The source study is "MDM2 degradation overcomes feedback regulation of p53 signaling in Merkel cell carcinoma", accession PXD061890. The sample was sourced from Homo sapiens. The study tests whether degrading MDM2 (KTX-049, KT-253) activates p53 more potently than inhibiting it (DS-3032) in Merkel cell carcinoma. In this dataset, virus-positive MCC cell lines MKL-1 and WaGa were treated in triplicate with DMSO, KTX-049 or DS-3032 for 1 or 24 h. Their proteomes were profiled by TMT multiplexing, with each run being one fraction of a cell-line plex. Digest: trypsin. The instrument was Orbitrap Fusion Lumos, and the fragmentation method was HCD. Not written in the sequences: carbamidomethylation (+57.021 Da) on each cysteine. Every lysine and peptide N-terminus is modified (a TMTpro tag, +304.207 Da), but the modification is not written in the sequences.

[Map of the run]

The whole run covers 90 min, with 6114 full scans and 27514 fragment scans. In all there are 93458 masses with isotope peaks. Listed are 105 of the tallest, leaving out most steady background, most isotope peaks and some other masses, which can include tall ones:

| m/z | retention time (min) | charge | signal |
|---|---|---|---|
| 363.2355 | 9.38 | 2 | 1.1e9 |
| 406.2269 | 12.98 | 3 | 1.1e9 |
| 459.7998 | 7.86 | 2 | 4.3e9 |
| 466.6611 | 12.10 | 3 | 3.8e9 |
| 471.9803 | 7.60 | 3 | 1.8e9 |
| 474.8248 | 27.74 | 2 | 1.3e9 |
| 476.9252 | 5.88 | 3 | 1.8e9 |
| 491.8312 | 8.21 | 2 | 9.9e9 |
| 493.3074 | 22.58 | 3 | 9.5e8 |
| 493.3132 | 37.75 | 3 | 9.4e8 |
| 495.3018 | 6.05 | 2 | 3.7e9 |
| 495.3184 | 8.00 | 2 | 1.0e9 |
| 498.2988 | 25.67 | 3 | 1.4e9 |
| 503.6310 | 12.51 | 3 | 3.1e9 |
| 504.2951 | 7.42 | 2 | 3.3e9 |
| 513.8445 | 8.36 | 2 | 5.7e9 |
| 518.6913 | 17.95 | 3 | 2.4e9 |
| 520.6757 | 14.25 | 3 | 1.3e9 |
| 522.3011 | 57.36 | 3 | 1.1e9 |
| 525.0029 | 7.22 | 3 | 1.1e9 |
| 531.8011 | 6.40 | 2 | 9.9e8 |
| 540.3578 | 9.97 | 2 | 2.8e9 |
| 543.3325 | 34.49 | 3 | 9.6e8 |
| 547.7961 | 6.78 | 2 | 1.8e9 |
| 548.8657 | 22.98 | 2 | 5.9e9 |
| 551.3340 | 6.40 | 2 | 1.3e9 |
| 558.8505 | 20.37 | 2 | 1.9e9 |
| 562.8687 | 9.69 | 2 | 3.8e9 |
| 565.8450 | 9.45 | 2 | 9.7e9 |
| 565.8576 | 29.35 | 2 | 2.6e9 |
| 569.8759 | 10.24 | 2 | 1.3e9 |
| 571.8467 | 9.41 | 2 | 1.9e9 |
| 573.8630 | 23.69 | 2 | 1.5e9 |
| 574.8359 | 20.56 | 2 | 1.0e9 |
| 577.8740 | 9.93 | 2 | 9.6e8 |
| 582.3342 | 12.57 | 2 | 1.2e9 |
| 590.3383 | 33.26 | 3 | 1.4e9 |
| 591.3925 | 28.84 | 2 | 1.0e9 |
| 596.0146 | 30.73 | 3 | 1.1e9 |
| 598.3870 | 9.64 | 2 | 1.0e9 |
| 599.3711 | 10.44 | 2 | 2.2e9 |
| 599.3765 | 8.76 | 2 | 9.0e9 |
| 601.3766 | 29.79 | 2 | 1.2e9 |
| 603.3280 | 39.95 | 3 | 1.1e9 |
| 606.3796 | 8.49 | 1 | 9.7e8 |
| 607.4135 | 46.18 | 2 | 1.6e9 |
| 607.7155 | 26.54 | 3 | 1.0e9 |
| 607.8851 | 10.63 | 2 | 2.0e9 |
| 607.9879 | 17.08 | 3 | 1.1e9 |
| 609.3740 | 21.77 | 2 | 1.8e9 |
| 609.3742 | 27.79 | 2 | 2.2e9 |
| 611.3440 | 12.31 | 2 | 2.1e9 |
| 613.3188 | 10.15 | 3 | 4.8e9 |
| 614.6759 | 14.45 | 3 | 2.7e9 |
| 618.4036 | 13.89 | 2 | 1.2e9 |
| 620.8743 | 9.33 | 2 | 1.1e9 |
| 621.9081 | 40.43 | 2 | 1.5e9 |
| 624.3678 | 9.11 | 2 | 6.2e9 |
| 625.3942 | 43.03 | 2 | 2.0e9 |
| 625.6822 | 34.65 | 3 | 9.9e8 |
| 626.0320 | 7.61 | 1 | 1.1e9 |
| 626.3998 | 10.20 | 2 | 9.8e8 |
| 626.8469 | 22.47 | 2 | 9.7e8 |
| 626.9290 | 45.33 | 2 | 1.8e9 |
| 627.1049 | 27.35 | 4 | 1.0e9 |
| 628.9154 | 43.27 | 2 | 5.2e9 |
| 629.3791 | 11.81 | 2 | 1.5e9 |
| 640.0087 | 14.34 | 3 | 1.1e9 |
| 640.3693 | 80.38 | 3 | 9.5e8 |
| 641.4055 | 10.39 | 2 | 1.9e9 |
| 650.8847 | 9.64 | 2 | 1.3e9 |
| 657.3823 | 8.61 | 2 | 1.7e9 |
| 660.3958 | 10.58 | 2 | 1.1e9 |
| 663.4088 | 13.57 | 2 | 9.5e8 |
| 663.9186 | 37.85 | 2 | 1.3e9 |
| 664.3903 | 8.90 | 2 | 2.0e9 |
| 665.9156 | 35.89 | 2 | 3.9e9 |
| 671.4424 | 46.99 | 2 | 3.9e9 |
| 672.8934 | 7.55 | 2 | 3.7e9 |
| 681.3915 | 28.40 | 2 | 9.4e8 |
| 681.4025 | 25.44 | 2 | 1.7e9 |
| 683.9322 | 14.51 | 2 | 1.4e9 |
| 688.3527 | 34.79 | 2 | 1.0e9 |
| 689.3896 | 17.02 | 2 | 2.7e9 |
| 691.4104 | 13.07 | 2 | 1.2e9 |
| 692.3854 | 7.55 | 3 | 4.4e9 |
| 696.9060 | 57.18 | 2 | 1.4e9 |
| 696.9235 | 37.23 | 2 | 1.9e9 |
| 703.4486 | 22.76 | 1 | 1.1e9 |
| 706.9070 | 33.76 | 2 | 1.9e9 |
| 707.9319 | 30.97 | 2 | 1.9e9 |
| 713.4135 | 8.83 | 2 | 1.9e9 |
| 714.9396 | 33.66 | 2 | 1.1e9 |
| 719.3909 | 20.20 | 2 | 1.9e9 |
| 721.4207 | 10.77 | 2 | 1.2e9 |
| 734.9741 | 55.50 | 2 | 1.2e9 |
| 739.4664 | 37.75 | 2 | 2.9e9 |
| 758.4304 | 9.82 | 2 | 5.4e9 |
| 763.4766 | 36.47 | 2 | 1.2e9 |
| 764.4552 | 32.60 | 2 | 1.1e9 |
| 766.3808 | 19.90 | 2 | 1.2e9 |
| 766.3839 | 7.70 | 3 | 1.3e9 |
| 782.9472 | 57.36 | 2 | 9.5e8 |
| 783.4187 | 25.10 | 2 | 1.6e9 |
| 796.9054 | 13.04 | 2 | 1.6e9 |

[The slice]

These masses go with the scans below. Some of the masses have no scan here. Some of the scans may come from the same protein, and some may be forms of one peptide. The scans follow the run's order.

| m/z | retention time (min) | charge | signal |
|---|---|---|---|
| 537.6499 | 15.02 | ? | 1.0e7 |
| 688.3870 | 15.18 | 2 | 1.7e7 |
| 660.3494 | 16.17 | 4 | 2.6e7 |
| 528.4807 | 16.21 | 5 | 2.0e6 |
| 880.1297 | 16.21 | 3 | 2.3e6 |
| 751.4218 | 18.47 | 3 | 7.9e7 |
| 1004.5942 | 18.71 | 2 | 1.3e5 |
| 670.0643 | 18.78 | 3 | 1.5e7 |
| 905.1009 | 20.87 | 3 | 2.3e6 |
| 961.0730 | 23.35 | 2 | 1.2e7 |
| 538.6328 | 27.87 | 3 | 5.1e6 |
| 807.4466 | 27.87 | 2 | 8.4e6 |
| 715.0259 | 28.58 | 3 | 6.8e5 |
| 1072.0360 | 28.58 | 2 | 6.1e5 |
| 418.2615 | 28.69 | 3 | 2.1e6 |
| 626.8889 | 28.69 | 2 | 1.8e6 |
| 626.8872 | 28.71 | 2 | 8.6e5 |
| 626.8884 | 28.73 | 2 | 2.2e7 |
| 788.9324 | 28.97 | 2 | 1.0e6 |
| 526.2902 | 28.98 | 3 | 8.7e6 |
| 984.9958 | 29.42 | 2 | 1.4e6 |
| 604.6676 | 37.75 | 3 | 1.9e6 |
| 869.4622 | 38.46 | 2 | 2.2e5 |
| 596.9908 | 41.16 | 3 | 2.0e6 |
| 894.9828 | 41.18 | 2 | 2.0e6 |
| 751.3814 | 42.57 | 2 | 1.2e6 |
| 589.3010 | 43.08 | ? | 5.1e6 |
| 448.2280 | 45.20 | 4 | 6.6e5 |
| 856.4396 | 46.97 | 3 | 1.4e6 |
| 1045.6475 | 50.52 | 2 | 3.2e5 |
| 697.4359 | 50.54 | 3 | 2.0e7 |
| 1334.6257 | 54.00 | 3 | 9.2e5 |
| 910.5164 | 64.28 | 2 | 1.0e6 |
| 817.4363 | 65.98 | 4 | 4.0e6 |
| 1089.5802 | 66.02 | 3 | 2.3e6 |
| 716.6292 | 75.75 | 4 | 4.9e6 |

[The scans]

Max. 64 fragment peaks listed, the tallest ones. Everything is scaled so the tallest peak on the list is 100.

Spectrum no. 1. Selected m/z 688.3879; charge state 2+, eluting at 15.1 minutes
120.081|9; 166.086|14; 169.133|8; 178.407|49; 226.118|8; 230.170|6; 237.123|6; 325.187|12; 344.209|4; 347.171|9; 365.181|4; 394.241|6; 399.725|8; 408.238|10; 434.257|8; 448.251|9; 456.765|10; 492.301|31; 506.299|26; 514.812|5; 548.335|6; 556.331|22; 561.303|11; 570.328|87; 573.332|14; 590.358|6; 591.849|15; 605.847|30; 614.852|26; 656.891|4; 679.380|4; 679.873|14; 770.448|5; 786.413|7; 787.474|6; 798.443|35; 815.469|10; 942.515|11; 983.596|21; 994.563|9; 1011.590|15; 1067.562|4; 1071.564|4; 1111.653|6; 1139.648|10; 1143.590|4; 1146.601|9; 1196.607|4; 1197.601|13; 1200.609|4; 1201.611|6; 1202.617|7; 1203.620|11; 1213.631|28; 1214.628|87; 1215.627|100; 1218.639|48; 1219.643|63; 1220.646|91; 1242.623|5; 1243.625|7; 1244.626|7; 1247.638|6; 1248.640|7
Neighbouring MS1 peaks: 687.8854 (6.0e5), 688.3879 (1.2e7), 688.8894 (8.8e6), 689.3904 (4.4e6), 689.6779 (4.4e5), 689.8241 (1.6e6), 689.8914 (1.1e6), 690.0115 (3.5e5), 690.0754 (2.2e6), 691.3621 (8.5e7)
Top candidate: ERPQPVQAF
Certainty: 0.99
Matched peaks:
| m/z | ion |
|---|---|
| 570.328 | b7^2+ |
| 798.443 | b4-NH3 |
| 605.847 | b8^2+ |
| 506.299 | b6^2+ |
| 983.596 | a6 |
| 1011.590 | b6 |
| 166.086 | y1 |
| 573.332 | b2-NH3 |
| 679.873 | precursor-NH3^2+ |
| 325.187 | internal QPV |
| 942.515 | y8 |
| 561.303 | y5 |
| 815.469 | b4 |
| 1139.648 | b7 |
| 456.765 | b5^2+ |
| 408.238 | b4^2+ |
| 347.171 | y3-H2O |
| 120.081 | imm(F) |
| 994.563 | b6-NH3 |
| 448.251 | b5-NH3^2+ |
| 399.725 | b4-NH3^2+ |
| 434.257 | b1 |
| 786.413 | y7 |
| 787.474 | a4 |
| 590.358 | b2 |
| 237.123 | y2 |
| 1111.653 | a7 |
| 679.380 | precursor-H2O^2+ |
| 365.181 | y3 |

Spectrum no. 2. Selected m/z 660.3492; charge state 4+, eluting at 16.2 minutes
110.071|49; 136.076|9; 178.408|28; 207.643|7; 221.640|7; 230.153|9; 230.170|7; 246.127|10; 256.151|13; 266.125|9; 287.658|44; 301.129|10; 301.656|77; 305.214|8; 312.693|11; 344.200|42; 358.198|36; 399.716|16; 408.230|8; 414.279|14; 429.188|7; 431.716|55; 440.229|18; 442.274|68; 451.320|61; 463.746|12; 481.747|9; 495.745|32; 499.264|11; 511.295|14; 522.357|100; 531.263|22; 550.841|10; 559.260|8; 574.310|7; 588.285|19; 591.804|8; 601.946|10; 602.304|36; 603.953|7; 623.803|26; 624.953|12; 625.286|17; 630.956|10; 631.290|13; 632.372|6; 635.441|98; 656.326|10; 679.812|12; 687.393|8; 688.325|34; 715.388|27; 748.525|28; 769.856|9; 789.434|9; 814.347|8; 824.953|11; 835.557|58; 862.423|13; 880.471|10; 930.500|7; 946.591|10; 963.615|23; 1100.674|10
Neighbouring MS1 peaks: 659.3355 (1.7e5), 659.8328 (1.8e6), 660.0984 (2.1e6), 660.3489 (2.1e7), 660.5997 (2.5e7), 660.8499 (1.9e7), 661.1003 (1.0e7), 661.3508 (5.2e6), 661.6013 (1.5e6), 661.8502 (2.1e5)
Top candidate: HCIM(ox)QANAEYHQSILAK
Certainty: 0.99
Matched peaks:
| m/z | ion |
|---|---|
| 522.357 | y2 |
| 635.441 | y3 |
| 301.656 | b2^2+ |
| 442.274 | b1 |
| 451.320 | y1 |
| 835.557 | y5 |
| 431.716 | b4^2+ |
| 110.071 | imm(H) |
| 602.304 | b2 |
| 358.198 | b3^2+ |
| 688.325 | b9^2+ |
| 495.745 | b5^2+ |
| 748.525 | y4 |
| 715.388 | b3 |
| 623.803 | b8^2+ |
| 963.615 | y6 |
| 531.263 | b6^2+ |
| 588.285 | b7^2+ |
| 414.279 | a1 |
| 862.423 | b4 |
| 631.290 | b13^3+ isotope |
| 679.812 | b9-NH3^2+ |
| 824.953 | y12^2+ |
| 630.956 | b13^3+ |
| 880.471 | y13-NH3^2+ |
| 1100.674 | y7 |
| 946.591 | y6-NH3 |
| 550.841 | y7^2+ |
| 301.129 | internal YH |
| 601.946 | b12^3+ |
| 266.125 | internal HQ |
| 136.076 | imm(Y) |
| 789.434 | y11^2+ |
| 769.856 | b10^2+ |
| 687.393 | a3 |
| 305.214 | cleaved tag |
| 559.260 | b11^3+ |
| 429.188 | internal YHQ |
| 221.640 | b1^2+ |
| 574.310 | a2 |
| 632.372 | y8^2+ |

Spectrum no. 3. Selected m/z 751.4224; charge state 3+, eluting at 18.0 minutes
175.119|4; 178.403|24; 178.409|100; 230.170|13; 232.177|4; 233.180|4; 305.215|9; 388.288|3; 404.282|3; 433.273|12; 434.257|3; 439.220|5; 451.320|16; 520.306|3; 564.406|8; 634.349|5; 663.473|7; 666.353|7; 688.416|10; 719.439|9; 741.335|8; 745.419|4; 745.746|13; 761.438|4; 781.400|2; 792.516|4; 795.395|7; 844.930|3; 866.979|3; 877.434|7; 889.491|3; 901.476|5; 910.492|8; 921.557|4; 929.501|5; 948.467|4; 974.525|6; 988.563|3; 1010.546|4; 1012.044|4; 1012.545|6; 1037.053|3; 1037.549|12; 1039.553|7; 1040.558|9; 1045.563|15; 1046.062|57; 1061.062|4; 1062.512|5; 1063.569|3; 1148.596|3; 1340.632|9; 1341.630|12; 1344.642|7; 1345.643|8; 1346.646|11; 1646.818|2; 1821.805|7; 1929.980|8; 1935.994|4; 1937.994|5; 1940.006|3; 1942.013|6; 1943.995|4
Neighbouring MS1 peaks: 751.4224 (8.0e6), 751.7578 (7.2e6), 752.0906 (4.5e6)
Top candidate: QSNNEANLREEVLK
Certainty: 0.99
Matched peaks:
| m/z | ion |
|---|---|
| 451.320 | y1 |
| 745.746 | precursor-NH3^3+ |
| 433.273 | b1 |
| 688.416 | y9^2+ |
| 305.215 | cleaved tag |
| 910.492 | y13^2+ |
| 564.406 | y2 |
| 663.473 | y3 |
| 795.395 | b11^2+ |
| 666.353 | b9^2+ |
| 877.434 | b5 |
| 1062.512 | b7 |
| 901.476 | b13^2+ |
| 634.349 | b3 |
| 745.419 | precursor-H2O^3+ |
| 792.516 | y4 |
| 948.467 | b6 |
| 921.557 | y5 |
| 866.979 | y12^2+ |
| 520.306 | b2 |
| 844.930 | b12^2+ |

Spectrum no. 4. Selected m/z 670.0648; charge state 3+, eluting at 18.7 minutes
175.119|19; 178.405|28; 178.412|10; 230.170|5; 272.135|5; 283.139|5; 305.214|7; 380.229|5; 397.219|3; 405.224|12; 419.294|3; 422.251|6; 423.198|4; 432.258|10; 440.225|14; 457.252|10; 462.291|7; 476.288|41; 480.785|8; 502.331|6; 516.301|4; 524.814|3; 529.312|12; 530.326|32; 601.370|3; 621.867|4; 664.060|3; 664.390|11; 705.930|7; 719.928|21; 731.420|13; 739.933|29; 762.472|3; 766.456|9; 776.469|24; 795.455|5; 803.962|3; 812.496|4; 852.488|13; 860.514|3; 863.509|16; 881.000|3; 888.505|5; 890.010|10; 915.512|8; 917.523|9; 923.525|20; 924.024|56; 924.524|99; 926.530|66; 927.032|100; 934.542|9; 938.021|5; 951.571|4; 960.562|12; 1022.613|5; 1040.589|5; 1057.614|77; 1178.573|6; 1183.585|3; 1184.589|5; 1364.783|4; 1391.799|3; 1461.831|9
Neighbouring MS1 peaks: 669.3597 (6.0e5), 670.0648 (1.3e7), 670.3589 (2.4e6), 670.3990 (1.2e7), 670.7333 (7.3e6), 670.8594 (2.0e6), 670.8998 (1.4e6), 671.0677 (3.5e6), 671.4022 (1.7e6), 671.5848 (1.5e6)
Top candidate: PQPPARPPPPVLPANR
Certainty: 0.99
Matched peaks:
| m/z | ion |
|---|---|
| 1057.614 | y10 |
| 476.288 | b6^2+ |
| 530.326 | b2 |
| 739.933 | y14^2+ |
| 776.469 | b12^2+ |
| 719.928 | b11^2+ |
| 175.119 | y1 |
| 863.509 | y8 |
| 440.225 | y4-NH3 |
| 731.420 | y14-NH3^2+ |
| 960.562 | y9 |
| 529.312 | y10^2+ |
| 664.390 | precursor-NH3^3+ |
| 432.258 | y8^2+ |
| 457.252 | y4 |
| 766.456 | y7 |
| 1461.831 | y14-NH3 |
| 934.542 | b6-NH3 |
| 480.785 | y9^2+ |
| 305.214 | cleaved tag |
| 502.331 | a2 |
| 422.251 | internal PPAR |
| 272.135 | y2-NH3 |
| 1040.589 | y10-NH3 |
| 283.139 | internal PAN |
| 516.301 | b7-NH3^2+ |
| 621.867 | b9^2+ |
| 951.571 | b6 |
| 1364.783 | y13-NH3 |
| 860.514 | b14^2+ |
| 524.814 | b7^2+ |
| 803.962 | y15^2+ |
| 664.060 | precursor-H2O^3+ |
| 601.370 | internal PPPPVL |

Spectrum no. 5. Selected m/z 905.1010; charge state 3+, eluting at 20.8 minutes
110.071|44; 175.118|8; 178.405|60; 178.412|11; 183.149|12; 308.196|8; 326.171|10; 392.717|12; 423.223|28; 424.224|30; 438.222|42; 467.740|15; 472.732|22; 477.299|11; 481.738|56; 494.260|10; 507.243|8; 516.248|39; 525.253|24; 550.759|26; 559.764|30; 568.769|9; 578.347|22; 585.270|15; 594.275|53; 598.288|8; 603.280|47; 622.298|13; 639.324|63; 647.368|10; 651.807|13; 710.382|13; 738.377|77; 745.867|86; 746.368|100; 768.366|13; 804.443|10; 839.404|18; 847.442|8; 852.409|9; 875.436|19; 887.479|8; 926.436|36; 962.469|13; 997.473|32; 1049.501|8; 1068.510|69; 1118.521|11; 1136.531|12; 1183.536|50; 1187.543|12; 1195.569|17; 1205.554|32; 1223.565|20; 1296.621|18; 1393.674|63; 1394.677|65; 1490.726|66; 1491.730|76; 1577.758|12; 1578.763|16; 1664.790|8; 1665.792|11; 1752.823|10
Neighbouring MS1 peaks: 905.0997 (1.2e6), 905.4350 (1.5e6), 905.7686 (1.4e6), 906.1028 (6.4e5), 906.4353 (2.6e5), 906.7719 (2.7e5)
Top candidate: TATCHSSSSPPIDAASAEPYGFR
Certainty: 0.99
Matched peaks:
| m/z | ion |
|---|---|
| 746.368 | y14^2+ isotope |
| 745.867 | y14^2+ |
| 738.377 | b4 |
| 1491.730 | y14 isotope |
| 1068.510 | y10 |
| 1490.726 | y14 |
| 1394.677 | y13 isotope |
| 1393.674 | y13 |
| 639.324 | y5 |
| 481.738 | b6^2+ |
| 1183.536 | y11 |
| 603.280 | b9-H2O^2+ |
| 110.071 | imm(H) |
| 438.222 | b5^2+ |
| 516.248 | b7-H2O^2+ |
| 926.436 | y8 |
| 1205.554 | b9-H2O |
| 997.473 | y9 |
| 559.764 | b8-H2O^2+ |
| 423.223 | internal PPID |
| 525.253 | b7^2+ |
| 578.347 | b3 |
| 472.732 | b6-H2O^2+ |
| 1223.565 | b9 |
| 875.436 | b5 |
| 1296.621 | y12 |
| 839.404 | y7 |
| 1195.569 | a9 |
| 1578.763 | y15 isotope |
| 768.366 | y6 |
| 710.382 | a4 |
| 651.807 | b10-H2O^2+ |
| 622.298 | y5-NH3 |
| 962.469 | b6 |
| 1136.531 | b8 |
| 1187.543 | b21-H2O^2+ |
| 1577.758 | y15 |
| 1118.521 | b8-H2O |
| 1665.792 | y16 isotope |
| 477.299 | b2 |
| 326.171 | internal PID |
| 494.260 | internal PPIDA |
| 568.769 | b8^2+ |
| 308.196 | internal PPI |
| 847.442 | a5 |
| 1664.790 | y16 |
| 175.118 | y1 |
| 1049.501 | b7 |

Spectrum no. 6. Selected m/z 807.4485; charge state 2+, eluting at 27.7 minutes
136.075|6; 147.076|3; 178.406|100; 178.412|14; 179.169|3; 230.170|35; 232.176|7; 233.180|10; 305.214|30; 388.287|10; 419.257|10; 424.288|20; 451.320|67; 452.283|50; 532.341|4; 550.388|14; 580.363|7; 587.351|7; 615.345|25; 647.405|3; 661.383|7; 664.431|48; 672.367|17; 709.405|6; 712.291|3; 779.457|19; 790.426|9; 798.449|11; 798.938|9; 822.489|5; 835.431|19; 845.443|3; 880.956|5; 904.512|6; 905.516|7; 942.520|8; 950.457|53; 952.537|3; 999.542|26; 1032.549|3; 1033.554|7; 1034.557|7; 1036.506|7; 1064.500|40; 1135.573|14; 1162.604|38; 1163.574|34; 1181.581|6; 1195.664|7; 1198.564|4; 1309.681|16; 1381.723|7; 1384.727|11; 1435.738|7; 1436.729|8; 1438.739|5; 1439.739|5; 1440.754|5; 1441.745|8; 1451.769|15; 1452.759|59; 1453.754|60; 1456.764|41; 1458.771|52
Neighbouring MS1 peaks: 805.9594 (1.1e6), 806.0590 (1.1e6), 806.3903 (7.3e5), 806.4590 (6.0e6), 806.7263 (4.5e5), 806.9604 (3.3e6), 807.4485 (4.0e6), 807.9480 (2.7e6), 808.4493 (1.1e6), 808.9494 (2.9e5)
Top candidate: FYGYDNVK
Certainty: 0.99
Matched peaks:
| m/z | ion |
|---|---|
| 451.320 | y1 |
| 950.457 | b5 |
| 452.283 | b1 |
| 664.431 | y3 |
| 1064.500 | b6 |
| 1162.604 | y7 |
| 1163.574 | b7 |
| 305.214 | cleaved tag |
| 999.542 | y6 |
| 615.345 | b2 |
| 424.288 | a1 |
| 835.431 | b4 |
| 779.457 | y4 |
| 672.367 | b3 |
| 550.388 | y2 |
| 1135.573 | a7 |
| 798.938 | precursor-NH3^2+ |
| 942.520 | y5 |
| 587.351 | a2 |
| 1036.506 | a6 |
| 136.075 | imm(Y) |
| 647.405 | y3-NH3 |
Further peaks fit a co-eluting peptide: NLEELEEK, 2+, precursor 806.46. Ions: b2 532.341, y2 580.363, b3 661.383, y3 709.405, b4 790.426, y4 822.489, b6 1032.549

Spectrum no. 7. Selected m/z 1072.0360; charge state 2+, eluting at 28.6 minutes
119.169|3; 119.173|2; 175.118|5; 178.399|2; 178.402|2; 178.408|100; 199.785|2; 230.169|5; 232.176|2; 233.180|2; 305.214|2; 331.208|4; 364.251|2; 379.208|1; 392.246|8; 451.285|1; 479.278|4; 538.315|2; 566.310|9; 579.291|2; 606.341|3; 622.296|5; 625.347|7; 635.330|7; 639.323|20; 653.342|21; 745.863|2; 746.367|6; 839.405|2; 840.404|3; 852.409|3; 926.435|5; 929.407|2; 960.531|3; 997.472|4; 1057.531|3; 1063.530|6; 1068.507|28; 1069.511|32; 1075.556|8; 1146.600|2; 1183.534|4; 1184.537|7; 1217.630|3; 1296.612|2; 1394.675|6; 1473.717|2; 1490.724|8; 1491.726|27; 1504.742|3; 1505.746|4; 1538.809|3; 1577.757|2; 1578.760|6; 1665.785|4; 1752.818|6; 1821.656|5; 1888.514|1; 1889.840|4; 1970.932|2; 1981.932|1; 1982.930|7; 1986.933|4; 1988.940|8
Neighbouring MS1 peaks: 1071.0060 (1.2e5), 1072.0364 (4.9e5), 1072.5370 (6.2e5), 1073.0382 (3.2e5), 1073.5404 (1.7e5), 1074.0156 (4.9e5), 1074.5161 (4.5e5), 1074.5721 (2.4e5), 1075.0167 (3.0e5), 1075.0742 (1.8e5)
Compared with scan 5, this peptide measures about 570.22 Da lighter. The peaks in common include that scan's y8, y9, y10, y11, y12, y14, y14^2+ and y15. Shifted by that mass: scan 5's b6 to 392.246 (b1 here), b7 to 479.278 (b2 here), b8 to 566.310 (b3 here), b9 to 653.342 (b4 here).
Top candidate: SSSSPPIDAASAEPYGFR
Certainty: 0.99
Matched peaks:
| m/z | ion |
|---|---|
| 1069.511 | y10 isotope |
| 1068.507 | y10 |
| 653.342 | b4 |
| 639.323 | y5 |
| 566.310 | b3 |
| 1075.556 | b8 |
| 1490.724 | y14 |
| 392.246 | b1 |
| 635.330 | b4-H2O |
| 625.347 | a4 |
| 175.118 | y1 |
| 622.296 | y5-NH3 |
| 926.435 | y8 |
| 479.278 | b2 |
| 1505.746 | b13 isotope |
| 997.472 | y9 |
| 1183.534 | y11 |
| 1217.630 | b10 |
| 1504.742 | b13 |
| 960.531 | b7 |
| 305.214 | cleaved tag |
| 745.863 | y14^2+ |
| 538.315 | a3 |
| 839.405 | y7 |
| 1577.757 | y15 |
| 364.251 | a1 |
| 1146.600 | b9 |
| 1296.612 | y12 |
| 379.208 | y3 |
| 451.285 | a2 |

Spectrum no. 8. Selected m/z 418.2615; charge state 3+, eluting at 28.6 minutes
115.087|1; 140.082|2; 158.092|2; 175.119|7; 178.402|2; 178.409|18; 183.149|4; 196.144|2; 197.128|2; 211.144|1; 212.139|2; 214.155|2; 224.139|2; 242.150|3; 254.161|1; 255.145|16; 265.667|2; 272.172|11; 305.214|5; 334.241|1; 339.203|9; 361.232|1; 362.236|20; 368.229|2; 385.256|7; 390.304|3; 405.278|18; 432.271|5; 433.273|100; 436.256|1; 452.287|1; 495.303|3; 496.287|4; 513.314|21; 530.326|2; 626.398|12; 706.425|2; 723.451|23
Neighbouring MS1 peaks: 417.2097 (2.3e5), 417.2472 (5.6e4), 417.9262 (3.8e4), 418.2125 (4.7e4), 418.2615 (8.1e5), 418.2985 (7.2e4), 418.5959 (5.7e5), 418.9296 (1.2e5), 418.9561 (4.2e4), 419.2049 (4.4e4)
Top candidate: GAPPLQLPR
Certainty: 0.99
Matched peaks:
| m/z | ion |
|---|---|
| 433.273 | b2 |
| 723.451 | y6 |
| 513.314 | y4 |
| 362.236 | b1 |
| 405.278 | a2 |
| 255.145 | y2-NH3 |
| 626.398 | y5 |
| 272.172 | y2 |
| 339.203 | internal PLQ |
| 385.256 | y3 |
| 175.119 | y1 |
| 305.214 | cleaved tag |
| 496.287 | y4-NH3 |
| 183.149 | internal PL-CO |
| 495.303 | y4-H2O |
| 242.150 | internal LQ |
| 368.229 | y3-NH3 |
| 214.155 | internal LQ-CO |
| 530.326 | b3 |
| 158.092 | y1-NH3 |
| 706.425 | y6-NH3 |
| 211.144 | internal PL |
| 452.287 | internal PLQL |
| 334.241 | a1 |
| 254.161 | y2-H2O |
| 436.256 | internal PPLQ |

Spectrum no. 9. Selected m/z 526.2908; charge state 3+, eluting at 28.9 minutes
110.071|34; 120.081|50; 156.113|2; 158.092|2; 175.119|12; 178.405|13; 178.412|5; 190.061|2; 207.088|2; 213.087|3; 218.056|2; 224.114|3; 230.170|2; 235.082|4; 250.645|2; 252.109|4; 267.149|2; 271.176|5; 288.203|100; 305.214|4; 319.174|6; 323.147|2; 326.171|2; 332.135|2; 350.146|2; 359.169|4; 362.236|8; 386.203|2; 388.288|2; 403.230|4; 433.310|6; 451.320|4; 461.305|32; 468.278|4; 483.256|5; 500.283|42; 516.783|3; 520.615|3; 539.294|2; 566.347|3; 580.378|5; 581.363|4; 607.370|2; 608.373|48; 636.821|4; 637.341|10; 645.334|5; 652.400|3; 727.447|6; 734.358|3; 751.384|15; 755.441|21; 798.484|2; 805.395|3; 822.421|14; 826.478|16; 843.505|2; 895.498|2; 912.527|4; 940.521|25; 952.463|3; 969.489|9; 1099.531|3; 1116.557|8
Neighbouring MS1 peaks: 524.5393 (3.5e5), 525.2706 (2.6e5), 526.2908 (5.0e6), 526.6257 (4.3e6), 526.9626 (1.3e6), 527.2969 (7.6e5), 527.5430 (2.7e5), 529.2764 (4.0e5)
Top candidate: GVFFANHPDLR
Certainty: 0.99
Matched peaks:
| m/z | ion |
|---|---|
| 288.203 | y2 |
| 120.081 | imm(F) |
| 608.373 | b3 |
| 500.283 | y4 |
| 110.071 | imm(H) |
| 461.305 | b2 |
| 940.521 | b6 |
| 755.441 | b4 |
| 826.478 | b5 |
| 751.384 | y6 |
| 822.421 | y7 |
| 175.119 | y1 |
| 637.341 | y5 |
| 969.489 | y8 |
| 362.236 | b1 |
| 1116.557 | y9 |
| 727.447 | a4 |
| 319.174 | y5^2+ |
| 433.310 | a2 |
| 580.378 | a3 |
| 645.334 | b9^2+ |
| 483.256 | y4-NH3 |
| 271.176 | y2-NH3 |
| 912.527 | a6 |
| 252.109 | internal NH |
| 403.230 | y3 |
| 636.821 | b9-NH3^2+ |
| 305.214 | cleaved tag |
| 805.395 | y7-NH3 |
| 1099.531 | y9-NH3 |
| 952.463 | y8-NH3 |
| 520.615 | precursor-NH3^3+ |
| 213.087 | internal PD |
| 224.114 | internal NH-CO |
| 734.358 | y6-NH3 |
| 158.092 | y1-NH3 |
| 539.294 | b7^2+ |
| 798.484 | a5 |
| 326.171 | internal PDL |
| 386.203 | y3-NH3 |
| 350.146 | internal HPD |
| 323.147 | internal ANH |
| 250.645 | y4^2+ |

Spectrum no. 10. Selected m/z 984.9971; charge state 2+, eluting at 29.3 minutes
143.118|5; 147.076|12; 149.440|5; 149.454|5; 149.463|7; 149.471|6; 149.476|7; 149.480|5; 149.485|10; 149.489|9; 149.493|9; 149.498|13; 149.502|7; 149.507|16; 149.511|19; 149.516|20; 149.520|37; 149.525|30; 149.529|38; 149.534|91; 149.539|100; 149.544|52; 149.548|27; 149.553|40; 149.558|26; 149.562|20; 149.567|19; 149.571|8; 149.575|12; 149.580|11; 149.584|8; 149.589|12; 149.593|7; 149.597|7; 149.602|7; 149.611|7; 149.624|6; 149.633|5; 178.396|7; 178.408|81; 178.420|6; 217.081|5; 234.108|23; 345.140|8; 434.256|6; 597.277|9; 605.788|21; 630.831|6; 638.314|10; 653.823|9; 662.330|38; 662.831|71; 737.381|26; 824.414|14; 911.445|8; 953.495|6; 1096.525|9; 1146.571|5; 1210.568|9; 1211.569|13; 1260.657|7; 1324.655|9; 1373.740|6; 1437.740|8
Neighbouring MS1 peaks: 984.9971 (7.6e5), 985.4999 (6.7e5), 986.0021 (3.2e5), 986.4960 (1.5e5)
Top candidate: EGM(ox)VSSGQNLLAVESQ
Certainty: 0.90
Matched peaks:
| m/z | ion |
|---|---|
| 737.381 | b4 |
| 234.108 | y2 |
| 824.414 | b5 |
| 1211.569 | b9 isotope |
| 147.076 | y1 |
| 638.314 | b3 |
| 1096.525 | b8 |
| 1210.568 | b9 |
| 911.445 | b6 |
| 345.140 | y3-H2O |
| 434.256 | b1 |
| 1146.571 | b9-CH4SO |
| 217.081 | y2-NH3 |

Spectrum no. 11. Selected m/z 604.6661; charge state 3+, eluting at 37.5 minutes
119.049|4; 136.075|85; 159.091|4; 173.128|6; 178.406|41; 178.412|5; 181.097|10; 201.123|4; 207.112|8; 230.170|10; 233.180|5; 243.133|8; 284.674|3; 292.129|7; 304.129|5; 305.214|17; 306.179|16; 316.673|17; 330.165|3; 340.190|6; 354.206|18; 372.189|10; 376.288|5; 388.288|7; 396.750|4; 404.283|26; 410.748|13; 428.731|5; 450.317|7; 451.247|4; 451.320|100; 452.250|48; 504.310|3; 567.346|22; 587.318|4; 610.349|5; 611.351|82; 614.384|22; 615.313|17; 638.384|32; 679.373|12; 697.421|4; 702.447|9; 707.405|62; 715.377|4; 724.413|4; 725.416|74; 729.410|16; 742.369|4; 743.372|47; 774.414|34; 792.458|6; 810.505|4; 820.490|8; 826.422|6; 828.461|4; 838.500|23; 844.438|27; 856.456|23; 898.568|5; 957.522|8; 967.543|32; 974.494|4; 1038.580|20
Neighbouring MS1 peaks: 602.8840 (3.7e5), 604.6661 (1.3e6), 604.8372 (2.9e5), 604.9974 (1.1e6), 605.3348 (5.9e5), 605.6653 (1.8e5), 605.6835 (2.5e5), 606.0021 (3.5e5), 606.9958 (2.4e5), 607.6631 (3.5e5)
Top candidate: VYASLEAYCK
Certainty: 0.99
Matched peaks:
| m/z | ion |
|---|---|
| 451.320 | y1 |
| 136.075 | imm(Y) |
| 611.351 | y2 |
| 725.416 | b4 |
| 707.405 | b4-H2O |
| 774.414 | y3 |
| 967.543 | b6 |
| 638.384 | b3 |
| 404.283 | b1 |
| 838.500 | b5 |
| 567.346 | b2 |
| 1038.580 | b7 |
| 305.214 | cleaved tag |
| 306.179 | y2^2+ |
| 820.490 | b5-H2O |
| 243.133 | internal LE |
| 173.128 | internal SL-CO |
| 376.288 | a1 |
| 810.505 | a5 |
| 697.421 | a4 |
| 201.123 | internal SL |
| 974.494 | y5 |
| 330.165 | internal SLE |

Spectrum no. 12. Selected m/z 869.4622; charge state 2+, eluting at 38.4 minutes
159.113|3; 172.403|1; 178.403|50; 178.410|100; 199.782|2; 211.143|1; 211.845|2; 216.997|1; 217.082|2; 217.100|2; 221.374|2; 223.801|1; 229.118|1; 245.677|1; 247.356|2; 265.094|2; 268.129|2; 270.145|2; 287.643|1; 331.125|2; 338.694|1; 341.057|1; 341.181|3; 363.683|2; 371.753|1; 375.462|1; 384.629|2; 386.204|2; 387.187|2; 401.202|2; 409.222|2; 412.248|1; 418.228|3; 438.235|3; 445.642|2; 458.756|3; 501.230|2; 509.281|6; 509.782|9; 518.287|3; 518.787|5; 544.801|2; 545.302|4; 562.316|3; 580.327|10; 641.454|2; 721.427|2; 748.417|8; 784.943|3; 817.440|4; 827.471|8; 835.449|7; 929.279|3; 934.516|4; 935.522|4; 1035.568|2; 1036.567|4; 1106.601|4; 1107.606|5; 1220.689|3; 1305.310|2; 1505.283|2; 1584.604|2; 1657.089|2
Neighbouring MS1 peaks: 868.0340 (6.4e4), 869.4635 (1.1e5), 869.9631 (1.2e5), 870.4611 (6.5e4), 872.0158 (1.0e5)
Top candidate: SSTPASVTAIDTNGL
Certainty: 0.85
Lower-ranked matches: other, probability 0.15
Matched peaks:
| m/z | ion |
|---|---|
| 580.327 | b3 |
| 748.417 | b5 |
| 835.449 | b6 |
| 1107.606 | b9 isotope |
| 1106.601 | b9 |
| 817.440 | b6-H2O |
| 935.522 | b7 isotope |
| 934.516 | b7 |
| 562.316 | b3-H2O |
| 1035.568 | b8 |
| 501.230 | y5-H2O |
| 386.204 | y4-H2O |
| 387.187 | y4-NH3 |

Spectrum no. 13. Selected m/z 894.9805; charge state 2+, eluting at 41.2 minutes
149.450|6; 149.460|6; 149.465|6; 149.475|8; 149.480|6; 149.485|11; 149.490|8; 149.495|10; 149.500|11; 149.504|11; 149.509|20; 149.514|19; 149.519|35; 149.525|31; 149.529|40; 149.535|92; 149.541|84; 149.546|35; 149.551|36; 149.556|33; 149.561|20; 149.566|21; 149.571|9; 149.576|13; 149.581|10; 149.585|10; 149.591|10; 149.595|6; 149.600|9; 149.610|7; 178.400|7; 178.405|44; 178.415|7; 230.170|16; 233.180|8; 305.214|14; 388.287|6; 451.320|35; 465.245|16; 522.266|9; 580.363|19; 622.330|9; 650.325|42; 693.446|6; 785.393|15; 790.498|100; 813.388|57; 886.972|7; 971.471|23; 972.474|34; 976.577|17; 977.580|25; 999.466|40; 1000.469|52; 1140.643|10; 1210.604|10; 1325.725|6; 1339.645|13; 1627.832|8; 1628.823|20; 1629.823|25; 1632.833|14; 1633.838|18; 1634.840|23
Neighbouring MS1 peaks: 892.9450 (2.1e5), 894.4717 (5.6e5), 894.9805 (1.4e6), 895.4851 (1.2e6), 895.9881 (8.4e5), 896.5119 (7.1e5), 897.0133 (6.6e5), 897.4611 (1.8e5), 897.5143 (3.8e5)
Top candidate: CGQYWPLEK
Certainty: 0.99
Matched peaks:
| m/z | ion |
|---|---|
| 790.498 | y4 |
| 813.388 | b4 |
| 650.325 | b3 |
| 999.466 | b5 |
| 451.320 | y1 |
| 971.471 | a5 |
| 580.363 | y2 |
| 976.577 | y5 |
| 465.245 | b1 |
| 785.393 | a4 |
| 305.214 | cleaved tag |
| 622.330 | a3 |
| 522.266 | b2 |
| 693.446 | y3 |

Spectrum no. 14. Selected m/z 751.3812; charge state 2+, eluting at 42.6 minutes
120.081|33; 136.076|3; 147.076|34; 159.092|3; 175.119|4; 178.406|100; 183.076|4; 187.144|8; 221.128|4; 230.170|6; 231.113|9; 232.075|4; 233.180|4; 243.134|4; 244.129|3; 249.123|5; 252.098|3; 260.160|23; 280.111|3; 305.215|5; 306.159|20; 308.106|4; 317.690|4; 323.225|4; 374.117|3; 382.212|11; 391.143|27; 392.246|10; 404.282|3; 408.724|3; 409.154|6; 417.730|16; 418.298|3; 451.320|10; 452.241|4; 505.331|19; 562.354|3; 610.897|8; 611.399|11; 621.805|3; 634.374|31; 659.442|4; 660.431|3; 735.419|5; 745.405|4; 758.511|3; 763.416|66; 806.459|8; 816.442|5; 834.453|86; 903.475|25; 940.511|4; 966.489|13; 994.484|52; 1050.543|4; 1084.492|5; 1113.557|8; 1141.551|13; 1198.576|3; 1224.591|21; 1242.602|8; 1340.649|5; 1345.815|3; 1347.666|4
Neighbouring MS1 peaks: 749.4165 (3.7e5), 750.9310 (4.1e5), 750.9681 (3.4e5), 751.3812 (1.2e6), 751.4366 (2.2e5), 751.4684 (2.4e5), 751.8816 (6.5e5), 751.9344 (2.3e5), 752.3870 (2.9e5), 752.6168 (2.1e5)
Top candidate: SIEEACFTLQ
Certainty: 0.99
Matched peaks:
| m/z | ion |
|---|---|
| 834.453 | b5 |
| 763.416 | b4 |
| 994.484 | b6 |
| 147.076 | y1 |
| 120.081 | imm(F) |
| 634.374 | b3 |
| 391.143 | internal CFT-H2O |
| 260.160 | y2 |
| 1224.591 | b8-H2O |
| 505.331 | b2 |
| 966.489 | a6 |
| 1141.551 | b7 |
| 392.246 | b1 |
| 231.113 | internal FT-H2O |
| 1113.557 | a7 |
| 1242.602 | b8 |
| 806.459 | a5 |
| 409.154 | internal CFT |
| 249.123 | internal FT |
| 816.442 | b5-H2O |
| 305.215 | cleaved tag |
| 735.419 | a4 |
| 221.128 | internal FT-CO |
| 232.075 | internal AC |
| 308.106 | internal CF |
| 243.134 | y2-NH3 |
| 745.405 | b4-H2O |
| 280.111 | internal CF-CO |

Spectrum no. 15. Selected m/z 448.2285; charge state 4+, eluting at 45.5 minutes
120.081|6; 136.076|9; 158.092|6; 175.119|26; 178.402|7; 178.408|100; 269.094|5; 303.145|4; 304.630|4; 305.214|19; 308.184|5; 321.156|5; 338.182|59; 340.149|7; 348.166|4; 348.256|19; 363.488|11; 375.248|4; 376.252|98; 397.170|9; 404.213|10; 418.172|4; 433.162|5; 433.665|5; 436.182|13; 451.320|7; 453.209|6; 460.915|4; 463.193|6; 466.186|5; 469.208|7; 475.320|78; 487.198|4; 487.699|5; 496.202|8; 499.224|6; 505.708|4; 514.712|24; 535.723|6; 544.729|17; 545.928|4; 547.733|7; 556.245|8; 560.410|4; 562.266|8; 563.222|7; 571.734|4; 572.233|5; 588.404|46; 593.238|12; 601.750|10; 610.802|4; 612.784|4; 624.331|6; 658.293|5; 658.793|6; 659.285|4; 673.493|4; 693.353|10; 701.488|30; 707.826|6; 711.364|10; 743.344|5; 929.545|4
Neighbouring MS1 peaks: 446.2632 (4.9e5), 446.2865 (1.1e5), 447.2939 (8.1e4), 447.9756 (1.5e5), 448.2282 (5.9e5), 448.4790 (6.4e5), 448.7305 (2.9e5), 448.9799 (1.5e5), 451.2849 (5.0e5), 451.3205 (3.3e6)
Top candidate: AVLNPLCQVDYR + a calcium ion in place of two protons (+37.947 Da) (site open)
Certainty: 0.90
Matched peaks:
| m/z | ion |
|---|---|
| 376.252 | b1 |
| 475.320 | b2 |
| 338.182 | y2 |
| 588.404 | b3 |
| 175.119 | y1 |
| 305.214 | cleaved tag |
| 348.256 | a1 |
| 544.729 | y8^2+ |
| 593.238 | y9-NH3^2+ |
| 601.750 | y9^2+ |
| 136.076 | imm(Y) |
| 496.202 | y7^2+ |
| 535.723 | y8-H2O^2+ |
| 158.092 | y1-NH3 |
| 707.826 | y11^2+ |
| 658.793 | y10^2+ isotope |
| 658.293 | y10^2+ |
| 321.156 | y2-NH3 |
| 487.699 | y7-H2O^2+ isotope |
| 487.198 | y7-H2O^2+ |
| 560.410 | a3 |

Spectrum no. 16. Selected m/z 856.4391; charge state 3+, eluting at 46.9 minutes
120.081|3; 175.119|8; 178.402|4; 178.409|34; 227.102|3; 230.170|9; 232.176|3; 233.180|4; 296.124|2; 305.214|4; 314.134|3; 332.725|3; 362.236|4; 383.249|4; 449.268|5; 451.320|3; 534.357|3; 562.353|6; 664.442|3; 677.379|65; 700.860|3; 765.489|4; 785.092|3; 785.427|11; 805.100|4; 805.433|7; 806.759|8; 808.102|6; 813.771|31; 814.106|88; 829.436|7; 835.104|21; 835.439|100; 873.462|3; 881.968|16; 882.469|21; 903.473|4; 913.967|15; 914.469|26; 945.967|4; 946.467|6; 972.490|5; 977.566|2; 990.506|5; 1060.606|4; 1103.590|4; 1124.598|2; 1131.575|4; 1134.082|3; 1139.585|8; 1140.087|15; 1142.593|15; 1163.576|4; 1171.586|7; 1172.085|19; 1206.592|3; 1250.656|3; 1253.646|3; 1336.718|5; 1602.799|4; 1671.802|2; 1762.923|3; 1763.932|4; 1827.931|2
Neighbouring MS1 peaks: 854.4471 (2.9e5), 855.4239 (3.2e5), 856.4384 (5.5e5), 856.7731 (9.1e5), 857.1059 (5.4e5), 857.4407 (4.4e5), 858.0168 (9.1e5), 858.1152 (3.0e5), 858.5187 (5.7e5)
Top candidate: GSLDPESIFEM(ox)M(ox)ETGKR
Certainty: 0.99
Matched peaks:
| m/z | ion |
|---|---|
| 677.379 | b4 |
| 914.469 | y13-CH4SO^2+ isotope |
| 835.104 | precursor-CH4SO^3+ |
| 913.967 | y13-CH4SO^2+ |
| 175.119 | y1 |
| 1171.586 | y7-NH3 |
| 946.467 | y13^2+ isotope |
| 562.353 | b3 |
| 449.268 | b2 |
| 972.490 | b7-H2O |
| 990.506 | b7 |
| 945.967 | y13^2+ |
| 1103.590 | b8 |
| 765.489 | y4 |
| 362.236 | b1 |
| 903.473 | b6 |
| 383.249 | y4^2+ |
| 305.214 | cleaved tag |
| 120.081 | imm(F) |
| 664.442 | y3 |
| 332.725 | y3^2+ |
| 314.134 | internal PES |
| 1250.656 | b9 |
| 534.357 | a3 |
| 1253.646 | y8-CH4SO |
| 1124.598 | y7-CH4SO |
| 296.124 | internal PES-H2O |
| 977.566 | y6-CH4SO |

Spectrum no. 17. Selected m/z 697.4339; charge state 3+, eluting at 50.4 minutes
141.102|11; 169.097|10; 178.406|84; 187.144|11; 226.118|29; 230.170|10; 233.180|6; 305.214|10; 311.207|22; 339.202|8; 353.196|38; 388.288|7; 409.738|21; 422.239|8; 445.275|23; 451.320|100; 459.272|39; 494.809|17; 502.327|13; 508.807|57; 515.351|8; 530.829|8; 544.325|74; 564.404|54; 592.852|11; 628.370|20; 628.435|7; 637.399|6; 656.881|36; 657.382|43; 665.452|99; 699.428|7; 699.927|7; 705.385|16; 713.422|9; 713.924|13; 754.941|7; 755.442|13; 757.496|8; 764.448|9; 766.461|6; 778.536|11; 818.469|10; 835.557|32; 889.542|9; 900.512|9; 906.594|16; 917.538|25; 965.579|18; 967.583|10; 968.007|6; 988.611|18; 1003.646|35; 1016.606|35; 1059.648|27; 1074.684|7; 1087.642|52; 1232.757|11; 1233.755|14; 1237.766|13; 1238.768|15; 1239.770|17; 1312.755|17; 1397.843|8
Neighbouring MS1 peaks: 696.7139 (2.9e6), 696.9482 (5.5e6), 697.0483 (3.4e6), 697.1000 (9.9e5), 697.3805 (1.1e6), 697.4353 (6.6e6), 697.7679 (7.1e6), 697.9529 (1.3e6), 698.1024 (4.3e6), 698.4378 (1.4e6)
Top candidate: REDLVVAPAGITLK
Certainty: 0.99
Matched peaks:
| m/z | ion |
|---|---|
| 451.320 | y1 |
| 665.452 | y3 |
| 544.325 | b7^2+ |
| 508.807 | b6^2+ |
| 564.404 | y2 |
| 1087.642 | b7 |
| 657.382 | b10^2+ isotope |
| 459.272 | b5^2+ |
| 353.196 | b3^2+ |
| 656.881 | b10^2+ |
| 1016.606 | b6 |
| 1003.646 | y7 |
| 835.557 | y5 |
| 226.118 | internal PAG |
| 1059.648 | a7 |
| 917.538 | b5 |
| 409.738 | b4^2+ |
| 628.370 | b9^2+ |
| 988.611 | a6 |
| 1312.755 | b10 |
| 705.385 | b3 |
| 906.594 | y6 |
| 713.924 | b11^2+ isotope |
| 755.442 | b12-H2O^2+ isotope |
| 502.327 | y7^2+ |
| 592.852 | b8^2+ |
| 778.536 | y4 |
| 141.102 | internal AP-CO |
| 305.214 | cleaved tag |
| 169.097 | internal AP |
| 818.469 | b4 |
| 900.512 | b5-NH3 |
| 889.542 | a5 |
| 713.422 | b11^2+ |
| 339.202 | internal VAPA |
| 754.941 | b12-H2O^2+ |
| 1074.684 | y8 |

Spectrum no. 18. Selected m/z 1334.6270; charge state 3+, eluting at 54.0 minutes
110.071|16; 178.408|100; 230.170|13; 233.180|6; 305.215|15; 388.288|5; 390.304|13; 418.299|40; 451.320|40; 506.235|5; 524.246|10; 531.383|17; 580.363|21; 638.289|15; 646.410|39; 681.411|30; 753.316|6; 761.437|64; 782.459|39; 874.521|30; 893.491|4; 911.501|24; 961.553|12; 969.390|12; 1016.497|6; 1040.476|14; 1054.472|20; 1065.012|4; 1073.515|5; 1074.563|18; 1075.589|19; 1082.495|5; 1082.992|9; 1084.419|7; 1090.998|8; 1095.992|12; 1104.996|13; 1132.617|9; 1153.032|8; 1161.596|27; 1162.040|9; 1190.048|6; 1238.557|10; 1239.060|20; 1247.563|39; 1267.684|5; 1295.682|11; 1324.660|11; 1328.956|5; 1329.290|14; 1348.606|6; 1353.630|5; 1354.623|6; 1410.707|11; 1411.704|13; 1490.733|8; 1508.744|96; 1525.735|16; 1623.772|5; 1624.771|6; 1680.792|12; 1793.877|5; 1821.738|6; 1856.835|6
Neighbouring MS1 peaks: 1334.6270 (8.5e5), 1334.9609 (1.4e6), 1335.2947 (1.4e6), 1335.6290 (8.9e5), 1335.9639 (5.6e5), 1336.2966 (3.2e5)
Top candidate: LLDDISNGYDDSEDGGHTLGDPSYSYETTEK
Certainty: 0.99
Matched peaks:
| m/z | ion |
|---|---|
| 1508.744 | y10 |
| 761.437 | b4 |
| 418.299 | b1 |
| 451.320 | y1 |
| 1247.563 | b21^2+ |
| 646.410 | b3 |
| 782.459 | y4 |
| 681.411 | y3 |
| 874.521 | b5 |
| 1161.596 | y7 |
| 911.501 | y5 |
| 580.363 | y2 |
| 1054.472 | b17^2+ |
| 1239.060 | y20^2+ |
| 1075.589 | b7 |
| 1074.563 | y6 |
| 531.383 | b2 |
| 1525.735 | b11 |
| 110.071 | imm(H) |
| 305.215 | cleaved tag |
| 1329.290 | precursor-NH3^3+ isotope |
| 1411.704 | y9 |
| 1104.996 | b18^2+ |
| 390.304 | a1 |
| 1680.792 | y12 |
| 1095.992 | b18-H2O^2+ |
| 961.553 | b6 |
| 1324.660 | y8 |
| 1295.682 | b9 |
| 1410.707 | b10 |
| 1238.557 | b21-H2O^2+ |
| 1132.617 | b8 |
| 1153.032 | b19-NH3^2+ |
| 1490.733 | y10-H2O |
| 1856.835 | b14 |
| 1190.048 | b20^2+ |
| 1016.497 | y15^2+ |
| 1624.771 | y11 isotope |
| 1073.515 | y17^2+ |
| 1328.956 | precursor-NH3^3+ |
| 1793.877 | y13 |
| 1267.684 | a9 |
| 1623.772 | y11 |
| 893.491 | y5-H2O |
| 1065.012 | y17-NH3^2+ |

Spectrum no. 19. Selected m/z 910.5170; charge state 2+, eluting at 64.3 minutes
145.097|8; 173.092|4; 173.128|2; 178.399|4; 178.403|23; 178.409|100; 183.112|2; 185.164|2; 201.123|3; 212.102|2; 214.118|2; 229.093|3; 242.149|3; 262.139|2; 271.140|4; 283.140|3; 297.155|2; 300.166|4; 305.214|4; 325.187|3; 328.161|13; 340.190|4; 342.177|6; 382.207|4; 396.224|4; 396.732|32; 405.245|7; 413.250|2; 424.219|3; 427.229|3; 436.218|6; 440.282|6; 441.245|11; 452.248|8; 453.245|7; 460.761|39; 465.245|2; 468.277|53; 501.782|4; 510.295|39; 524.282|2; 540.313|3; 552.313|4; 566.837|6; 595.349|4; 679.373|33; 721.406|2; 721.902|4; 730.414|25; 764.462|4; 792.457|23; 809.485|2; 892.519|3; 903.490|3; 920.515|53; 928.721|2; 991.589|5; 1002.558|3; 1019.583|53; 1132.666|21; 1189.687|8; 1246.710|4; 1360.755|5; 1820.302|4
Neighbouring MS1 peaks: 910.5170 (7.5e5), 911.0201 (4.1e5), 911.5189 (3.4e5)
Top candidate: YPNLQVIGGNVVTAA
Certainty: 0.99
Matched peaks:
| m/z | ion |
|---|---|
| 920.515 | b5 |
| 1019.583 | b6 |
| 468.277 | b1 |
| 679.373 | b3 |
| 792.457 | b4 |
| 1132.666 | b7 |
| 328.161 | internal GGNV |
| 1189.687 | b8 |
| 453.245 | internal PNLQ |
| 440.282 | a1 |
| 342.177 | internal IGGN |
| 1360.755 | b10 |
| 991.589 | a6 |
| 1246.710 | b9 |
| 764.462 | a4 |
| 271.140 | internal GNV |
| 552.313 | internal PNLQV |
| 305.214 | cleaved tag |
| 229.093 | internal GGN |
| 892.519 | a5 |
| 1002.558 | b6-NH3 |
| 903.490 | b5-NH3 |
| 325.187 | internal PNL |
| 262.139 | y3 |

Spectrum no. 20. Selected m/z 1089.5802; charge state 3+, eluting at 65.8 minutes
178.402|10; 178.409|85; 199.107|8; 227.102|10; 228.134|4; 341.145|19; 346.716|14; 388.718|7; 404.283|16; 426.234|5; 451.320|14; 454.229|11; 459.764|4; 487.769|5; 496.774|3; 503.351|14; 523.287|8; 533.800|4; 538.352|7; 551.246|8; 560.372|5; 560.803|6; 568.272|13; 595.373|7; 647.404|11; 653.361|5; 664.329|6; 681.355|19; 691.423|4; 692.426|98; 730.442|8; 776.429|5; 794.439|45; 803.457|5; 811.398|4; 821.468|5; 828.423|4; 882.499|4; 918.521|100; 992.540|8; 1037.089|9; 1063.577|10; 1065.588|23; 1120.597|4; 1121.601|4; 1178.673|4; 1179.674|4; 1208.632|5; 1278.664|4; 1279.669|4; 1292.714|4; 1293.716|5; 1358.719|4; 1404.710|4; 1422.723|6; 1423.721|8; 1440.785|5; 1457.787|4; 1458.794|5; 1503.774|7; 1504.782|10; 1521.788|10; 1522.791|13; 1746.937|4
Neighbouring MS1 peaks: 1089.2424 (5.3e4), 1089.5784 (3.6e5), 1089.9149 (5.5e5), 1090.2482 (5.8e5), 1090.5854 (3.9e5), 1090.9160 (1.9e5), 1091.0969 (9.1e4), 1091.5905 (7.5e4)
Top candidate: VVGSM(ox)PTAGSAGSVPENLNLFPEPGSK
Certainty: 0.99
Matched peaks:
| m/z | ion |
|---|---|
| 918.521 | y6 |
| 692.426 | y4 |
| 794.439 | b5 |
| 1065.588 | y7 |
| 341.145 | internal PEN |
| 681.355 | internal PENLNL |
| 404.283 | b1 |
| 346.716 | y4^2+ |
| 451.320 | y1 |
| 503.351 | b2 |
| 1522.791 | b14 isotope |
| 568.272 | internal PENLN |
| 647.404 | b4 |
| 454.229 | internal PENL |
| 1504.782 | b14-H2O isotope |
| 1063.577 | b8 |
| 1521.788 | b14 |
| 227.102 | internal PE |
| 1423.721 | y26-NH3^2+ |
| 199.107 | internal PT |
| 730.442 | b5-CH4SO |
| 992.540 | b7 |
| 538.352 | y2 |
| 1503.774 | b14-H2O |
| 595.373 | y3 |
| 1422.723 | b13 |
| 776.429 | b5-H2O |
| 1293.716 | y9 isotope |
| 821.468 | y5 |
| 1458.794 | b14-CH4SO isotope |
| 560.372 | b3 |
| 803.457 | y5-H2O |
| 1404.710 | b13-H2O |
| 459.764 | y6^2+ |
| 1457.787 | b14-CH4SO |
| 1179.674 | y8 isotope |
| 1292.714 | y9 |
| 1279.669 | b11 isotope |
| 1121.601 | b9 isotope |
| 228.134 | internal NL |
| 1120.597 | b9 |
| 1278.664 | b11 |
| 1358.719 | b13-CH4SO |
| 1178.673 | y8 |

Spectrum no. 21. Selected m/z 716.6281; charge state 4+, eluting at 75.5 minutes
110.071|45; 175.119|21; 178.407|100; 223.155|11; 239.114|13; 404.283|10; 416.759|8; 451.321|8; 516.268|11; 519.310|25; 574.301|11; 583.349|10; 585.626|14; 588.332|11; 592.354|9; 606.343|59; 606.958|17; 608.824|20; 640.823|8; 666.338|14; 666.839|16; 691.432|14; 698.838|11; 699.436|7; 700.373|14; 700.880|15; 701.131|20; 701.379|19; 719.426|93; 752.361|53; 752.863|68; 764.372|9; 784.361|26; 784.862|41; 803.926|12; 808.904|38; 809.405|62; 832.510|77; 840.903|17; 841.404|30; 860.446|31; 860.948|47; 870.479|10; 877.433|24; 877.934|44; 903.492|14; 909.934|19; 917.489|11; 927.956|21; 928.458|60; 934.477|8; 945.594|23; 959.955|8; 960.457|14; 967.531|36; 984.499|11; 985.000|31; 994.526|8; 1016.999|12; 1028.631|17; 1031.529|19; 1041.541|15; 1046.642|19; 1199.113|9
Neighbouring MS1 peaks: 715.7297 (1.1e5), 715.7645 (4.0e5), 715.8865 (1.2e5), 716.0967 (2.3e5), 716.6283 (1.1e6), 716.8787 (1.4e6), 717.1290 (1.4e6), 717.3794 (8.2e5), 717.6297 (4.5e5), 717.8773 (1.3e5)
Top candidate: VDSILLTHIGDDNLPGINSM(ox)LQR and a sodium ion in place of a proton (+21.982 Da), position not fixed by the fragments
Certainty: 0.90
Matched peaks:
| m/z | ion |
|---|---|
| 719.426 | b4 |
| 832.510 | b5 |
| 752.863 | y14-CH4SO^2+ isotope |
| 809.405 | y15-CH4SO^2+ isotope |
| 606.343 | b3 |
| 752.361 | y14-CH4SO^2+ |
| 860.948 | b13^2+ isotope |
| 110.071 | imm(H) |
| 784.862 | y14^2+ isotope |
| 808.904 | y15-CH4SO^2+ |
| 967.531 | y9-CH4SO |
| 860.446 | b13^2+ |
| 841.404 | y15^2+ isotope |
| 784.361 | y14^2+ |
| 519.310 | b2 |
| 945.594 | b6 |
| 927.956 | y17-CH4SO^2+ |
| 175.119 | y1 |
| 1031.529 | y9 |
| 1046.642 | b7 |
| 1028.631 | b7-H2O |
| 840.903 | y15^2+ |
| 960.457 | y17^2+ isotope |
| 700.373 | y6-CH4SO |
| 691.432 | a4 |
| 588.332 | b3-H2O |
| 516.268 | y9^2+ |
| 583.349 | b8-H2O^2+ |
| 870.479 | y8-CH4SO |
| 404.283 | b1 |
| 764.372 | y6 |
| 592.354 | b8^2+ |
| 959.955 | y17^2+ |
| 934.477 | y8 |

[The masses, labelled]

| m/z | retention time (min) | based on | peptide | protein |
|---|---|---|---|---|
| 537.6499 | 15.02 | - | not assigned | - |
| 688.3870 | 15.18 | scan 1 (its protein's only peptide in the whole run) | ERPQPVQAF | C1orf198 (rests on one peptide) |
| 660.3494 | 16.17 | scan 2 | HCIM(ox)QANAEYHQSILAK | PDCD6IP |
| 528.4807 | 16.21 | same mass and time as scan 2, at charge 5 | HCIM(ox)QANAEYHQSILAK | PDCD6IP |
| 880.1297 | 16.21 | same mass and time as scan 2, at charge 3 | HCIM(ox)QANAEYHQSILAK | PDCD6IP |
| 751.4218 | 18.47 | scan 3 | QSNNEANLREEVLK | PDCD6IP |
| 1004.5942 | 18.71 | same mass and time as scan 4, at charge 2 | PQPPARPPPPVLPANR | PDCD6IP |
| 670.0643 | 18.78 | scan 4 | PQPPARPPPPVLPANR | PDCD6IP |
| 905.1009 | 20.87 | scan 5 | TATCHSSSSPPIDAASAEPYGFR | MAP1B |
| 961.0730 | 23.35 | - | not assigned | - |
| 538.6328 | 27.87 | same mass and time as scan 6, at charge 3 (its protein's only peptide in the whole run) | FYGYDNVK | CDCA7L (rests on one peptide) |
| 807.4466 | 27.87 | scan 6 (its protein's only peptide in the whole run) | FYGYDNVK | CDCA7L (rests on one peptide) |
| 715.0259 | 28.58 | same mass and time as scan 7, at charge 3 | SSSSPPIDAASAEPYGFR | MAP1B |
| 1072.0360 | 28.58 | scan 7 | SSSSPPIDAASAEPYGFR | MAP1B |
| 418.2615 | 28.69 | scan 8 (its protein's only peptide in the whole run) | GAPPLQLPR | FOXK2 (rests on one peptide) |
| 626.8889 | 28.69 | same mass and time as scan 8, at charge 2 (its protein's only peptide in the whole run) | GAPPLQLPR | FOXK2 (rests on one peptide) |
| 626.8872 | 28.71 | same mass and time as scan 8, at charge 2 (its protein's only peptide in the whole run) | GAPPLQLPR | FOXK2 (rests on one peptide) |
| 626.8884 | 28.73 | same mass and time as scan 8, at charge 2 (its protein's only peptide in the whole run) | GAPPLQLPR | FOXK2 (rests on one peptide) |
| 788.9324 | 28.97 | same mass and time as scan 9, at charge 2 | GVFFANHPDLR | NDUFS3 |
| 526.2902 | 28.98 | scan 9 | GVFFANHPDLR | NDUFS3 |
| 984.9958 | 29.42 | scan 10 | EGM(ox)VSSGQNLLAVESQ | PTPN9 |
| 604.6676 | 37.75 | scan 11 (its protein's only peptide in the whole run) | VYASLEAYCK | RXRA (rests on one peptide) |
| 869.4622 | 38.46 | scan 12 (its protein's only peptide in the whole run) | SSTPASVTAIDTNGL | CBFA2T2 (rests on one peptide) |
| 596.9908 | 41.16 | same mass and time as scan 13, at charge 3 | CGQYWPLEK | PTPN9 |
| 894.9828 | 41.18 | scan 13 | CGQYWPLEK | PTPN9 |
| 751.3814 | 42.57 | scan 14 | SIEEACFTLQ | MAP1B |
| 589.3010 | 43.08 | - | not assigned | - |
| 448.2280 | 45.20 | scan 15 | AVLNPLCQVDYR with a calcium ion in place of two protons (+37.947 Da); the site is not settled | SEC23B (or a close relative) |
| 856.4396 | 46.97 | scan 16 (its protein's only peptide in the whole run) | GSLDPESIFEM(ox)M(ox)ETGKR | EXOSC7 (rests on one peptide) |
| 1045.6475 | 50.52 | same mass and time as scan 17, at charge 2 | REDLVVAPAGITLK | IMPDH2 |
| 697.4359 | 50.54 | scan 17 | REDLVVAPAGITLK | IMPDH2 |
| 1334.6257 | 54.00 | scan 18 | LLDDISNGYDDSEDGGHTLGDPSYSYETTEK | MAP1B |
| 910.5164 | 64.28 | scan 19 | YPNLQVIGGNVVTAA | IMPDH2 |
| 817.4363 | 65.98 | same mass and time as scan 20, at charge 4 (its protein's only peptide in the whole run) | VVGSM(ox)PTAGSAGSVPENLNLFPEPGSK | SMAP2 (rests on one peptide) |
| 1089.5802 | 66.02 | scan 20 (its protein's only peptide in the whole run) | VVGSM(ox)PTAGSAGSVPENLNLFPEPGSK | SMAP2 (rests on one peptide) |
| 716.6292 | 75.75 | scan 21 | VDSILLTHIGDDNLPGINSM(ox)LQR with a sodium ion in place of a proton (+21.982 Da) (unlocalised) | MAP1B |

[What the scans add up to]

- Scans 2, 3 and 4: 3 peptides of Programmed cell death 6-interacting protein (PDCD6IP, Q8WUM4). These scans cover residues 249-265, 641-654 and 752-767 of its 868 residues.
- Scans 5, 7, 14, 18 and 21: 5 peptides of Microtubule-associated protein 1B (MAP1B, P46821). These scans cover residues 304-326, 377-386, 1811-1833 and 1983-2013 of its 2468 residues.
- Scans 10 and 13: 2 peptides of Tyrosine-protein phosphatase non-receptor type 9 (PTPN9, P43378). These scans cover residues 412-420 and 578-593 of its 593 residues.
- Scans 17 and 19: 2 peptides of Inosine-5'-monophosphate dehydrogenase 2 (IMPDH2, P12268). These scans cover residues 182-195 and 294-308 of its 514 residues.